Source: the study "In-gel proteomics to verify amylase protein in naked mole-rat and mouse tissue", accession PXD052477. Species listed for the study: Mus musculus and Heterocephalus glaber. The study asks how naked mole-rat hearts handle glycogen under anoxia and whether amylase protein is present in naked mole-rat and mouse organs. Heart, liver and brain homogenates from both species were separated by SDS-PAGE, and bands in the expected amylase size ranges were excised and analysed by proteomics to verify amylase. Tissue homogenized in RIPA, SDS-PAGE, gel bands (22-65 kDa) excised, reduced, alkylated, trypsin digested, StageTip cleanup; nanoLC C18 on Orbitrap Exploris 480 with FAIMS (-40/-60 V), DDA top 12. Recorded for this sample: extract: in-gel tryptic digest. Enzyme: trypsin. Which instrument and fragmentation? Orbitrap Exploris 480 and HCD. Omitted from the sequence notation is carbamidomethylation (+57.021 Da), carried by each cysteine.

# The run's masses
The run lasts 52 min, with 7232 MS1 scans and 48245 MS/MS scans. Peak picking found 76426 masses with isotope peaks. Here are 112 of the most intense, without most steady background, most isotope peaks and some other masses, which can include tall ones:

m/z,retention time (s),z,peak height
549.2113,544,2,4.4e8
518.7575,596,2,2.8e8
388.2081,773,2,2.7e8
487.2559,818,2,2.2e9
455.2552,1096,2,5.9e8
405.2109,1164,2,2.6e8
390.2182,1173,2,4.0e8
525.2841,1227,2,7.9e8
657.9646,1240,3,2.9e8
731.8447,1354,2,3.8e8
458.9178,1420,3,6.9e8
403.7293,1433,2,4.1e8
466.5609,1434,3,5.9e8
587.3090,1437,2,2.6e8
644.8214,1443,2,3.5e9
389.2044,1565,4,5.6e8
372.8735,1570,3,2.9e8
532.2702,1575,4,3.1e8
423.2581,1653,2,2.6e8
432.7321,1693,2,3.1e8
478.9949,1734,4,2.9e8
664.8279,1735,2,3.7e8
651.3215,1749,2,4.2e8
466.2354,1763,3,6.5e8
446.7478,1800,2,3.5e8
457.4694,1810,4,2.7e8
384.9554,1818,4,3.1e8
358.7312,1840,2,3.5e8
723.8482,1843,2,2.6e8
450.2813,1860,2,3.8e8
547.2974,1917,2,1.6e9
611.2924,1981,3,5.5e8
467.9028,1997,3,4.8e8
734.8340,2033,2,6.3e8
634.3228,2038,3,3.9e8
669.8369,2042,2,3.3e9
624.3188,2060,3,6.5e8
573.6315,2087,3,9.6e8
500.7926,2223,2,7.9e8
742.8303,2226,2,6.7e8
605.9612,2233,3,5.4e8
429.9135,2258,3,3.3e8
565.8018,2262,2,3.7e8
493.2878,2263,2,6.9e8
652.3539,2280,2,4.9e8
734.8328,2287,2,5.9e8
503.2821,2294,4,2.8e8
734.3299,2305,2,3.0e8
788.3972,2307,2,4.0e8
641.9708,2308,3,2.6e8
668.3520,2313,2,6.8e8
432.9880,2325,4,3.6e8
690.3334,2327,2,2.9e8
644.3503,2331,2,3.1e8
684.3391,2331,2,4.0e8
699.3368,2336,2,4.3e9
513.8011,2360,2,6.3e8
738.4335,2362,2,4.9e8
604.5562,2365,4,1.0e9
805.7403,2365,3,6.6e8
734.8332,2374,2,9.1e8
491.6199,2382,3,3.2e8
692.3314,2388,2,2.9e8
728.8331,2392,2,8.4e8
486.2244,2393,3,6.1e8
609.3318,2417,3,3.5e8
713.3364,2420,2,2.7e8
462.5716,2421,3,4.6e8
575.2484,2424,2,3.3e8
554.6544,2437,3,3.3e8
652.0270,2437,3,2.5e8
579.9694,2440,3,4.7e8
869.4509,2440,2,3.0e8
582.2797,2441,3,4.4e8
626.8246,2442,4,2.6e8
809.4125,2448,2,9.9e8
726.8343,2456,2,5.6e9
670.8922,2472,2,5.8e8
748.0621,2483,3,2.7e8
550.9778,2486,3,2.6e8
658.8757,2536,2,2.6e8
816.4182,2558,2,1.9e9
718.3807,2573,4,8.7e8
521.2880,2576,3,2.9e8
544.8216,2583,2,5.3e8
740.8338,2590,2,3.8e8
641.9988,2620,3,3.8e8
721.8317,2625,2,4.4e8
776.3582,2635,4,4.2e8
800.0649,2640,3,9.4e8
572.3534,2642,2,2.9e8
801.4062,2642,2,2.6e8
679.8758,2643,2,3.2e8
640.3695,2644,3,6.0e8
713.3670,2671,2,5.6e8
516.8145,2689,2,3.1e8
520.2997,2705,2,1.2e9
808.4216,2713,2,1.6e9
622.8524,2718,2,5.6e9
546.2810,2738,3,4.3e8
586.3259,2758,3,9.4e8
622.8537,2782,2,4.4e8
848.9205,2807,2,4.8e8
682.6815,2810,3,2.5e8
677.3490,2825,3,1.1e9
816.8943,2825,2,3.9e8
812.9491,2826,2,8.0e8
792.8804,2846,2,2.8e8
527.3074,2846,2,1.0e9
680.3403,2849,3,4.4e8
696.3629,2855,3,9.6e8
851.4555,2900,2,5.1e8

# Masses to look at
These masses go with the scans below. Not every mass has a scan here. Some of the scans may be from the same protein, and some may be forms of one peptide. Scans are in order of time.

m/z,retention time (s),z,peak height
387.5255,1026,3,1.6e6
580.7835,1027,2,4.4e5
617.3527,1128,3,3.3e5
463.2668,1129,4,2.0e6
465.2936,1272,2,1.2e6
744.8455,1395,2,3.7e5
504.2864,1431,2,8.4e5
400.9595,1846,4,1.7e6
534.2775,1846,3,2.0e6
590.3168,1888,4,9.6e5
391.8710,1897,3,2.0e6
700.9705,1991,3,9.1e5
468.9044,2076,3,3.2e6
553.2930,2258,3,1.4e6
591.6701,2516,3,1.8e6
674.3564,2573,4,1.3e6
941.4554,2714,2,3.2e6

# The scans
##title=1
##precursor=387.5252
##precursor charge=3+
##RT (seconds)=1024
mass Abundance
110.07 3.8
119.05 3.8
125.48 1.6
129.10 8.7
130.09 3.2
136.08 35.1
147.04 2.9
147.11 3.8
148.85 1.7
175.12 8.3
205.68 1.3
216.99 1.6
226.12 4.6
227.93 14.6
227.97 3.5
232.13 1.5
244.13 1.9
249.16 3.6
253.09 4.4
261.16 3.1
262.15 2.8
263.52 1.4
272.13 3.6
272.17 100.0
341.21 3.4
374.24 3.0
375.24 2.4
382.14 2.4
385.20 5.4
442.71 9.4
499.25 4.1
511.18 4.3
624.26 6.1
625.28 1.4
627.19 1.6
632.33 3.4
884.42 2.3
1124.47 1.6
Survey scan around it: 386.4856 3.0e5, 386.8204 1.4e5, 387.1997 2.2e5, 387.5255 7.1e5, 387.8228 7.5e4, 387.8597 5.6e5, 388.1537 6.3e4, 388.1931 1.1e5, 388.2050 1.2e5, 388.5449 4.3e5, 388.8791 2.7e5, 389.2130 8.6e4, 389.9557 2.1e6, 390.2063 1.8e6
Peptide call: YIDHEELNK
Probability: 99%
Marked peaks: imm(H) = 110.07, y1-H2O = 129.10, y1-NH3 = 130.09, imm(Y) = 136.08, y1 = 147.11, y2-NH3 = 244.13, a2 = 249.16, y2 = 261.16, y3 = 374.24, int DHE = 382.14, y6 2+ = 385.20, y7 2+ = 442.71, y8 2+ = 499.25, int DHEE = 511.18, y5 = 632.33

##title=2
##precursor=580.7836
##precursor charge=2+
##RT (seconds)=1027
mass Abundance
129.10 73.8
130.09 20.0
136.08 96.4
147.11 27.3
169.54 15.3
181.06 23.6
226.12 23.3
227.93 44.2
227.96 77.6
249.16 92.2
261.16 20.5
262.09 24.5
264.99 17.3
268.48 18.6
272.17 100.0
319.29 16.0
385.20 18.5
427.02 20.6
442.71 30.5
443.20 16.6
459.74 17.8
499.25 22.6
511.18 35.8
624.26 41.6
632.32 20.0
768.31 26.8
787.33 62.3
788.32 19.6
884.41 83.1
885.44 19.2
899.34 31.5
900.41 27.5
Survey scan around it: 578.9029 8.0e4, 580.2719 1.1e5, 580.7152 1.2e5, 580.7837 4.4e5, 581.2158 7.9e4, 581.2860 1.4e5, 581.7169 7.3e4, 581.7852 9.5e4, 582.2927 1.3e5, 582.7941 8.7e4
The same neutral mass as scan 1, in a different charge state and at about the same time. Shared peaks include scan 1's y1, y2, y5, y6 2+, y7 2+ and y8 2+.
Peptide call: YIDHEELNK
Probability: 99%
Marked peaks: y1-H2O = 129.10, y1-NH3 = 130.09, imm(Y) = 136.08, y1 = 147.11, a2 = 249.16, y2 = 261.16, y6 2+ = 385.20, y7 2+ = 442.71, y8 2+ = 499.25, int DHEE = 511.18, y5 = 632.32, b6 = 787.33, y7 = 884.41, b7 = 900.41

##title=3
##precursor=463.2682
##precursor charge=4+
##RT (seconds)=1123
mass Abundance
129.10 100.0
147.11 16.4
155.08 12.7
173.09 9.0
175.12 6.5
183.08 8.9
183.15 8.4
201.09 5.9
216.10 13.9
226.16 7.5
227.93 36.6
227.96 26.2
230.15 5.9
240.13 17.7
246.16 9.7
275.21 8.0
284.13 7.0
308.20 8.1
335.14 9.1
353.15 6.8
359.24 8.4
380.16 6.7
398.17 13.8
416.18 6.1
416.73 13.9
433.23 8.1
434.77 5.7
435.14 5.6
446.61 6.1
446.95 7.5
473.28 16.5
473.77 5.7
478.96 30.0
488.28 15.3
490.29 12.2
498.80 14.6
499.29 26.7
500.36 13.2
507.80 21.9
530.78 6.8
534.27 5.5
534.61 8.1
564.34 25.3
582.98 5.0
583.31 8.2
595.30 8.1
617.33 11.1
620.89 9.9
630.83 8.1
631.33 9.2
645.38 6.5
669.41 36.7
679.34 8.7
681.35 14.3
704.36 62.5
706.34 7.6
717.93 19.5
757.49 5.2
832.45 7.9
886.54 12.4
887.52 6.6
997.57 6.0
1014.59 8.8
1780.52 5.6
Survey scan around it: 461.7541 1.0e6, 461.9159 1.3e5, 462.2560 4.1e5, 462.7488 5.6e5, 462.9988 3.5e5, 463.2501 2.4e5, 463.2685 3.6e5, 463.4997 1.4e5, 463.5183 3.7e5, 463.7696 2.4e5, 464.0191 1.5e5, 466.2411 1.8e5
Peptide call: EATNPPIIQEEKPKKK
Probability: 99%
Marked peaks: y1-H2O = 129.10, y1 = 147.11, a2 = 173.09, b2-H2O = 183.08, b2 = 201.09, y2 = 275.21, b3-H2O = 284.13, int PPI = 308.20, b4-H2O = 398.17, b4 = 416.18, y7-H2O 2+ = 434.77, y11 3+ = 446.61, y12 3+ = 478.96, y8-H2O 2+ = 498.80, y8-NH3 2+ = 499.29, y4 = 500.36, y8 2+ = 507.80, y9 2+ = 564.34, y10 2+ = 620.89, y11 2+ = 669.41, b7-NH3 = 706.34, y12 2+ = 717.93, y6 = 757.49, y7 = 886.54, y8-NH3 = 997.57, y8 = 1014.59

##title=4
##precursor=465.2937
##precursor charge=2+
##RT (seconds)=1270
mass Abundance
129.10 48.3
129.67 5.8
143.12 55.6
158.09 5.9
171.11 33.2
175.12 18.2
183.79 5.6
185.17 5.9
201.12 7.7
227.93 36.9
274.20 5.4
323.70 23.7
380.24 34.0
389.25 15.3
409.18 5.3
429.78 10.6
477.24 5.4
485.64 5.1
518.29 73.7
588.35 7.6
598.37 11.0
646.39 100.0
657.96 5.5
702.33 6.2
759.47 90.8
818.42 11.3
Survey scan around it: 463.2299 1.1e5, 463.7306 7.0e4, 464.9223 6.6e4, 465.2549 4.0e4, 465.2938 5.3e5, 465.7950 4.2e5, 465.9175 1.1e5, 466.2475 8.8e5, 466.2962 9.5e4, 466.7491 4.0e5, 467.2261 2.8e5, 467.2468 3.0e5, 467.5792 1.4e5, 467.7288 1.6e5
Peptide call: AVIKETLR
Probability: 99%
Marked peaks: a2 = 143.12, y1-NH3 = 158.09, b2 = 171.11, y1 = 175.12, y5 2+ = 323.70, y6 2+ = 380.24, y3 = 389.25, y7 2+ = 429.78, y4 = 518.29, y5 = 646.39, y6 = 759.47

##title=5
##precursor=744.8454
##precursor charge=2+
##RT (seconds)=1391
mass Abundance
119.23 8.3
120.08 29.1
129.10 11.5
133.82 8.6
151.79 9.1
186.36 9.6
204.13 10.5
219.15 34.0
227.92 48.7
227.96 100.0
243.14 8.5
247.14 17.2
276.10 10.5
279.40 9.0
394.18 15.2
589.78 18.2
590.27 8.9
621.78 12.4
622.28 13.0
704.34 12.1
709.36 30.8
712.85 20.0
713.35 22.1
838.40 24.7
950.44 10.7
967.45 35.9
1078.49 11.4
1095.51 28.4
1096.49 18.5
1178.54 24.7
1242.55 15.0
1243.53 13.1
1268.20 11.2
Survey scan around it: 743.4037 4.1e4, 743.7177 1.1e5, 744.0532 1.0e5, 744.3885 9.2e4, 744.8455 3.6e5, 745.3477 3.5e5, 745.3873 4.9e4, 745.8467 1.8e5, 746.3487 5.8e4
Peptide call: FVM[Oxidation]QEEFSRDGK
Probability: 99%
Marked peaks: imm(F) = 120.08, y1-H2O = 129.10, y2 = 204.13, a2 = 219.15, b2 = 247.14, int M[Oxidation]Q = 276.10, b3 = 394.18, y10-CH4SO 2+ = 589.78, y10 2+ = 621.78, y10 2+ iso1 = 622.28, y6 = 709.36, y7 = 838.40, y8 = 967.45, y9-NH3 = 1078.49, y9 = 1095.51, y10-CH4SO = 1178.54, y10 = 1242.55

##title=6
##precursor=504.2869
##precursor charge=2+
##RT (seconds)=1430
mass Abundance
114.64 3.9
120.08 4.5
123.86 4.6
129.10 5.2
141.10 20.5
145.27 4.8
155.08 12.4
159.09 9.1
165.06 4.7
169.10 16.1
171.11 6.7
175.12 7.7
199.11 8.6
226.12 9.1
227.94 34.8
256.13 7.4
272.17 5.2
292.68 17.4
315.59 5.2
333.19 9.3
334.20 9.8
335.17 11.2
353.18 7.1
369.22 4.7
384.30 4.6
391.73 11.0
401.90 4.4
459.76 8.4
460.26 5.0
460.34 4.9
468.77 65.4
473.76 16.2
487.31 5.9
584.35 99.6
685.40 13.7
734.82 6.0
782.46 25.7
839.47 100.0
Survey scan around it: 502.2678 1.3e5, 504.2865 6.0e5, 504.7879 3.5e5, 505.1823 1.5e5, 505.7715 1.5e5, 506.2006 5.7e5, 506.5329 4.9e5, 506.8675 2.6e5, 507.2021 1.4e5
Peptide call: APGPTPGLAAR
Probability: 99%
Marked peaks: a2 = 141.10, int PG = 155.08, b2 = 169.10, int GL = 171.11, y1 = 175.12, int PT = 199.11, b3 = 226.12, int GPT = 256.13, y6 2+ = 292.68, y7-H2O 2+ = 334.20, int PGPT = 353.18, y8 2+ = 391.73, y10-H2O 2+ = 459.76, y10-NH3 2+ = 460.26, y10 2+ = 468.77, y6 = 584.35, y7 = 685.40, y8 = 782.46, y9 = 839.47

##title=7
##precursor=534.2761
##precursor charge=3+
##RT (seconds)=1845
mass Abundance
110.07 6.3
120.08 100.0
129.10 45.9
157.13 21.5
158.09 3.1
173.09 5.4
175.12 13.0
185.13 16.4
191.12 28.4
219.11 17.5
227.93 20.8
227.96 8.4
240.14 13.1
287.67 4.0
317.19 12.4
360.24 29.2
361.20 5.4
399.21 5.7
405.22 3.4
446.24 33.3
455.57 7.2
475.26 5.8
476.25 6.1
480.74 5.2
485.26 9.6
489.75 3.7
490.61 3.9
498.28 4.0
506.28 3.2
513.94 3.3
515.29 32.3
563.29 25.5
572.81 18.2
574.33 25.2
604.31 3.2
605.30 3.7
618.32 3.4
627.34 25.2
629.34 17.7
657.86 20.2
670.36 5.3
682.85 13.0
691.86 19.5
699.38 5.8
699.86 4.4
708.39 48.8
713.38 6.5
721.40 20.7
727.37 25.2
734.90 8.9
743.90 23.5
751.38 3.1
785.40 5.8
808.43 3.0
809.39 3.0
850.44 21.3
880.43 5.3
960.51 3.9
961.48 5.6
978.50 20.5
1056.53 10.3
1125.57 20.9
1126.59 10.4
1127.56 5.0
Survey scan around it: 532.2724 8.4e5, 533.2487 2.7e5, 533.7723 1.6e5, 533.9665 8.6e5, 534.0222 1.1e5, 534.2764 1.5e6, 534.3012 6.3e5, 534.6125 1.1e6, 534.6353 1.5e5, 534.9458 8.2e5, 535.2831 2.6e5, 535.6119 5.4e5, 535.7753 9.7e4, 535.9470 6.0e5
Peptide call: FAEKFQEFKEAAR
Probability: 99%
Marked peaks: imm(F) = 120.08, y1-NH3 = 158.09, y1 = 175.12, a2 = 191.12, b2 = 219.11, y5 2+ = 287.67, y3 = 317.19, y6 2+ = 361.20, y4 = 446.24, b4 = 476.25, y8-H2O 2+ = 480.74, y12 3+ = 485.26, y8 2+ = 489.75, y9 2+ = 563.29, y5 = 574.33, y10-H2O 2+ = 618.32, y10 2+ = 627.34, y11-H2O 2+ = 682.85, y11 2+ = 691.86, y6 = 721.40, y12 2+ = 727.37, b6 = 751.38, y7 = 850.44, b7 = 880.43, y8-NH3 = 961.48, y8 = 978.50, y9 = 1125.57

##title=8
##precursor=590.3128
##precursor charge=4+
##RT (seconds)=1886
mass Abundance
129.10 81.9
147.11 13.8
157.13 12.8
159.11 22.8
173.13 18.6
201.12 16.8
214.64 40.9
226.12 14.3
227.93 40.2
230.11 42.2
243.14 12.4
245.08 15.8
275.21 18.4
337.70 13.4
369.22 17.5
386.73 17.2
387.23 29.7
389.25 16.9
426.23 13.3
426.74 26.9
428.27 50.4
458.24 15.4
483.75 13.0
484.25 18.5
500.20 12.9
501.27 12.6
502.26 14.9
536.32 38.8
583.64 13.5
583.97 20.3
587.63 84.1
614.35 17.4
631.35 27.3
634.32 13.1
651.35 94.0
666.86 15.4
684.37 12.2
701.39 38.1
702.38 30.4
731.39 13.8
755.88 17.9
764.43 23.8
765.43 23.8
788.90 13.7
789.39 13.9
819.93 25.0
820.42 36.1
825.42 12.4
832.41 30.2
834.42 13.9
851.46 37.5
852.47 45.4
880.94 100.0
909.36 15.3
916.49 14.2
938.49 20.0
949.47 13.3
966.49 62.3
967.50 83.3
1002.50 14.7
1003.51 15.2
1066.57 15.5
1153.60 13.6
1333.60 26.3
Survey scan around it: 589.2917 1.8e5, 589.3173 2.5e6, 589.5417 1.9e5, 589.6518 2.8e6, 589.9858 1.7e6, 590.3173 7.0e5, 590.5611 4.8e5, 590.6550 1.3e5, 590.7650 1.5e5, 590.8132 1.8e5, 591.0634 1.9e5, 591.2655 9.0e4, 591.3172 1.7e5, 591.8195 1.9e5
Peptide call: AAISAALPSDEAPKGPGAGPGDPRR
Probability: 90%
Marked peaks: y3 2+ = 214.64, int PGA = 226.12, int SAA = 230.11, int EAPK = 426.23, y3 = 428.27, int PSDEA = 500.20, y18 3+ = 587.63, y13 2+ = 631.35, y14 2+ = 666.86, y15 2+ = 731.39, b9-H2O = 764.43, y16 2+ = 788.90, y8 = 825.42, y17 2+ = 832.41, y18 2+ = 880.94

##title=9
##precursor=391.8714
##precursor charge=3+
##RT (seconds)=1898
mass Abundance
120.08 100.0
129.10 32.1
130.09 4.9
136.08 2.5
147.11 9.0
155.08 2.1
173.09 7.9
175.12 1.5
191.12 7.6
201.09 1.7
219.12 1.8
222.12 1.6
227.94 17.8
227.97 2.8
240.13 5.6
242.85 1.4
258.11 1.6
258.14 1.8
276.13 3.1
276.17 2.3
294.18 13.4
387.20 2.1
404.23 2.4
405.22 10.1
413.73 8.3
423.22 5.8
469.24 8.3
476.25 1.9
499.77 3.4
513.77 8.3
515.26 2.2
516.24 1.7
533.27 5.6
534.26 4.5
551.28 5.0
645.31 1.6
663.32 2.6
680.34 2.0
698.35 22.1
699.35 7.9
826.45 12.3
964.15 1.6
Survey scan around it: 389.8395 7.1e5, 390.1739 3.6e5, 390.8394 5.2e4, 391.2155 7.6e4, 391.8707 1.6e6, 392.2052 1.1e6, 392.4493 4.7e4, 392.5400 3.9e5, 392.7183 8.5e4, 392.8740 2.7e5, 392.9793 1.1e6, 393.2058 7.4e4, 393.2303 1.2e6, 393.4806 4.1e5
Relative to scan 7, this peptide measures about 427.21 Da lighter. Shared peaks include that scan's b2 and b4. Moved by the same mass: that scan's y5 to 147.11 (y1 here), y6 to 294.18 (y2 here), y7 to 423.22 (y3 here), y8 to 551.28 (y4 here), y9 to 698.35 (y5 here).
Peptide call: FAEKFQEFK
Probability: 99%
Marked peaks: imm(F) = 120.08, y1-H2O = 129.10, y1-NH3 = 130.09, y1 = 147.11, int AE-CO = 173.09, a2 = 191.12, int AE = 201.09, b2 = 219.12, int EK-H2O = 240.13, int QE = 258.11, int EK = 258.14, int FQ = 276.13, y2-H2O = 276.17, y2 = 294.18, int KFQ = 404.23, y6 2+ = 413.73, y3 = 423.22, y7-H2O 2+ = 469.24, b4 = 476.25, y8 2+ = 513.77, y4-H2O = 533.27, y4-NH3 = 534.26, y4 = 551.28, y5-H2O = 680.34, y5 = 698.35, y6 = 826.45

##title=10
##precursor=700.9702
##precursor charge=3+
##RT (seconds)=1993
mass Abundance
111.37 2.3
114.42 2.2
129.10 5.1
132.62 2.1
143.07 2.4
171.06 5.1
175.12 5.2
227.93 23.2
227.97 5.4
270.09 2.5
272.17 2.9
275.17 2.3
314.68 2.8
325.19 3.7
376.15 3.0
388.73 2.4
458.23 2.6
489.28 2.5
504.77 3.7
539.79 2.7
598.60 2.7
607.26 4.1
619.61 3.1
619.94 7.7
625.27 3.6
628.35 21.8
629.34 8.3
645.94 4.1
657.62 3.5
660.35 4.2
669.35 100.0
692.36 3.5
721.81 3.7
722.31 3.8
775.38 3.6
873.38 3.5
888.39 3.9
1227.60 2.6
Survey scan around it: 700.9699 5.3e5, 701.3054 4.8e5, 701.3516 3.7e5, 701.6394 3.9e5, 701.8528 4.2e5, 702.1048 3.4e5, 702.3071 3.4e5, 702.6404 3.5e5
Peptide call: unassigned

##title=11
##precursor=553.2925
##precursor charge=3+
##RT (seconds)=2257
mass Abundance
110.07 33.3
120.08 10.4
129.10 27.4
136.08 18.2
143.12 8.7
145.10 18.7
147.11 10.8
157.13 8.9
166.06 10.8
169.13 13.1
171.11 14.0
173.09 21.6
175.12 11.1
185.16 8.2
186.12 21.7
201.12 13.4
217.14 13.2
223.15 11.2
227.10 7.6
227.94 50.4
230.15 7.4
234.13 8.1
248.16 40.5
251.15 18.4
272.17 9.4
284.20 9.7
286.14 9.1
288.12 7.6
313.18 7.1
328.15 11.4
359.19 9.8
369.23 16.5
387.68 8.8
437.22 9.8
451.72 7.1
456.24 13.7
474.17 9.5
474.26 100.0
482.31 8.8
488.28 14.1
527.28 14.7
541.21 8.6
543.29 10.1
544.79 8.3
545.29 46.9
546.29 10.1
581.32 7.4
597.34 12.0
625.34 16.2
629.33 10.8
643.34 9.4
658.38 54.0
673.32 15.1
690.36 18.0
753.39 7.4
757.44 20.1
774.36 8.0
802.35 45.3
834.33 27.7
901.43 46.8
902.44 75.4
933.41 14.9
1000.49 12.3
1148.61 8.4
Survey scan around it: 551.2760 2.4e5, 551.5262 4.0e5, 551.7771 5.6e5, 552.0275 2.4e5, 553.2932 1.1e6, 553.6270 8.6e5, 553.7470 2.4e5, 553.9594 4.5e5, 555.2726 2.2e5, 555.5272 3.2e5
Peptide call: LMQHYEVVLAPETK
Probability: 99%
Marked peaks: imm(H) = 110.07, y1-H2O = 129.10, imm(Y) = 136.08, y1 = 147.11, a2 = 217.14, int PE = 227.10, y2-H2O = 230.15, y2 = 248.16, int VLA = 284.20, b5-H2O 2+ = 328.15, y3-H2O = 359.19, y4-H2O = 456.24, y4 = 474.26, y5-H2O = 527.28, y5 = 545.29, y11 2+ = 643.34, y6 = 658.38, b5 = 673.32, y7 = 757.44, a6 = 774.36, b6 = 802.35, b7 = 901.43, b8 = 1000.49, y10 = 1148.61

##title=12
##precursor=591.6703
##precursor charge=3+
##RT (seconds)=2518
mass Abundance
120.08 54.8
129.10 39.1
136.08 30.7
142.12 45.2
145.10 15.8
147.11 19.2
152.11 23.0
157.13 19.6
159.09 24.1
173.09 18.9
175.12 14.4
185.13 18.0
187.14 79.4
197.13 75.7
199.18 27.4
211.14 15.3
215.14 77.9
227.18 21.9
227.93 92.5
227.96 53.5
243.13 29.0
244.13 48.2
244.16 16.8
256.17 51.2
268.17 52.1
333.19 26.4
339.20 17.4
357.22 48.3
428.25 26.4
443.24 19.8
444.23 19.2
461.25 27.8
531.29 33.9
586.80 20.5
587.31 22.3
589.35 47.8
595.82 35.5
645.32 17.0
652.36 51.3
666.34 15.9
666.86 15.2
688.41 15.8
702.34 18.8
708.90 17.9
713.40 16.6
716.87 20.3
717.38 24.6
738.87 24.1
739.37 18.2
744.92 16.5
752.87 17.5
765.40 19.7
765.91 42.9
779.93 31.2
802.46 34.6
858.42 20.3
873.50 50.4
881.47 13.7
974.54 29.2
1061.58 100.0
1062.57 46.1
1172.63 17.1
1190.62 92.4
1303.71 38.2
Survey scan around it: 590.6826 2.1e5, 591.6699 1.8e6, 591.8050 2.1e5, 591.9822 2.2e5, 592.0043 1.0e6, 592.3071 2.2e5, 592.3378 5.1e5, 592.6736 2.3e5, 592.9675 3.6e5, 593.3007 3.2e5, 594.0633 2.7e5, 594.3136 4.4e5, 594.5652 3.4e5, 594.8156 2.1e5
Peptide call: LTAALLESTANVKQWK
Probability: 99%
Marked peaks: y1-H2O = 129.10, int TA-CO = 145.10, y1 = 147.11, int AL-CO = 157.13, imm(W) = 159.09, int TA = 173.09, int AL = 185.13, a2 = 187.14, b2-H2O = 197.13, int LL-CO = 199.18, b2 = 215.14, int LL = 227.18, int LE = 243.13, int TAA = 244.13, int AAL = 256.17, b3-H2O = 268.17, y2 = 333.19, b4-H2O = 339.20, b4 = 357.22, y3-H2O = 443.24, y3-NH3 = 444.23, y3 = 461.25, y9 2+ = 531.29, y10-H2O 2+ = 586.80, y10-NH3 2+ = 587.31, y4 = 589.35, y10 2+ = 595.82, y11 2+ = 652.36, y5 = 688.41, y12 2+ = 708.90, y14 2+ = 779.93, y6 = 802.46, y7 = 873.50, y8 = 974.54, y9 = 1061.58, y10 = 1190.62, y11 = 1303.71

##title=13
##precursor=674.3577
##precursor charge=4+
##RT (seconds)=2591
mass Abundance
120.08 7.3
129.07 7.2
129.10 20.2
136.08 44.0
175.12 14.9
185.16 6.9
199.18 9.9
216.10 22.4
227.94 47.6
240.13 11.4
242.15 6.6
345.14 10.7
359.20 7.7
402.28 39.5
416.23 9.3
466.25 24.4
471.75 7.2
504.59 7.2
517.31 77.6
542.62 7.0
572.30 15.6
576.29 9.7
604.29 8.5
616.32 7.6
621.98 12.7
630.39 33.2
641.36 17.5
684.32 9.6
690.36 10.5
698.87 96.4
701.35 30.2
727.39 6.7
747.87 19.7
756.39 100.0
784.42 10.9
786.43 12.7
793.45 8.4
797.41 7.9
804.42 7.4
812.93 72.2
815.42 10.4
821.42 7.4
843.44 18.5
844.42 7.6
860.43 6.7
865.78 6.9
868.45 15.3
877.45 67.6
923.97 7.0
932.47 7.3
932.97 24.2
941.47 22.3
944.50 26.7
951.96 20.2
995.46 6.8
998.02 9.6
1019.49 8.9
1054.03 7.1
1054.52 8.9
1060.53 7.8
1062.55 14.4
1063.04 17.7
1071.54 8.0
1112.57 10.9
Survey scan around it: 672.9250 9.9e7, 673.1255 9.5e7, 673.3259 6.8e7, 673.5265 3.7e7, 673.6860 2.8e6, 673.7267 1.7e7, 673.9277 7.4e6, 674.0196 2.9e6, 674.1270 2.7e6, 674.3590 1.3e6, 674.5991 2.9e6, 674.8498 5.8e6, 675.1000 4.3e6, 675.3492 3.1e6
Peptide call: no confident match

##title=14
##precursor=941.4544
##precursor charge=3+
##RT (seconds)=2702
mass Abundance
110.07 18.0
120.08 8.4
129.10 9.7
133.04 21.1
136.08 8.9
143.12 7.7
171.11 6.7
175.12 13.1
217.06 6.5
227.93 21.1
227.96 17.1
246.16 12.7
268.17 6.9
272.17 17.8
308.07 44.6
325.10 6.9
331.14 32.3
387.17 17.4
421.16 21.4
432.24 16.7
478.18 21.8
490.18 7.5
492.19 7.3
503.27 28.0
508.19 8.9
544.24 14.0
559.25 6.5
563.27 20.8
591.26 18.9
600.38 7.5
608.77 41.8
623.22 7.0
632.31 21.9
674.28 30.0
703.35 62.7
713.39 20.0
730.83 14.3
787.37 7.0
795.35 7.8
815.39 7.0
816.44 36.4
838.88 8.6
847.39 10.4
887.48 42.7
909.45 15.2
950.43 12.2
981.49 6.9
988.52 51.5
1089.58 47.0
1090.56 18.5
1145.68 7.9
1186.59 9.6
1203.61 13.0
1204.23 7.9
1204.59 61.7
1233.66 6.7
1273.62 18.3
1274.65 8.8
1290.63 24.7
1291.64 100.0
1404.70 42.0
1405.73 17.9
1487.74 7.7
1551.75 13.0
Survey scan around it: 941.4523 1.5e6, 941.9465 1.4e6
Peptide call: unidentified

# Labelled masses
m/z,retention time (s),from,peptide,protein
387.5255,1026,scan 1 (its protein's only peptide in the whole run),YIDHEELNK,HSP90AB1 (rests on one peptide)
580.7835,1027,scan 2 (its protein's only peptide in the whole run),YIDHEELNK,HSP90AB1 (rests on one peptide)
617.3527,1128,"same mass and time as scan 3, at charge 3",EATNPPIIQEEKPKKK,Pdia3
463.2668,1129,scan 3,EATNPPIIQEEKPKKK,Pdia3
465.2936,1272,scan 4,AVIKETLR,CYP27A1
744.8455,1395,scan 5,FVM[Oxidation]QEEFSRDGK,Pdia3
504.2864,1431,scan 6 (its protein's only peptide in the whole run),APGPTPGLAAR,Uap1l1 (rests on one peptide)
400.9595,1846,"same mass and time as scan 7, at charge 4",FAEKFQEFKEAAR,Homer1
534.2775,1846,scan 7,FAEKFQEFKEAAR,Homer1
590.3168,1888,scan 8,AAISAALPSDEAPKGPGAGPGDPRR,CYP27A1
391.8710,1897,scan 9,FAEKFQEFK,Homer1
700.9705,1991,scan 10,unlabelled,-
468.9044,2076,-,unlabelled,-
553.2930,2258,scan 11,LMQHYEVVLAPETK,CYP27A1
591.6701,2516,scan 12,LTAALLESTANVKQWK,Homer1
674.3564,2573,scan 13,unlabelled,-
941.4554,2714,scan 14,unlabelled,-

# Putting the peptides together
- Scans 3 and 5: 2 peptides of Protein disulfide-isomerase A3 (Pdia3, P27773, Mus musculus). These scans cover residues 336-347 and 483-498 of its 505 residues.
- Scans 4, 8 and 11: 3 peptides of Sterol 26-hydroxylase, mitochondrial (CYP27A1, A0A0P6J7U6, Heterocephalus glaber). These scans cover residues 32-56, 391-398 and 497-510 of its 535 residues.
- Scans 7, 9 and 12: 3 peptides of Homer protein homolog 1 (Homer1, Q9Z2Y3, Mus musculus). These scans cover residues 99-111 and 209-224 of its 366 residues.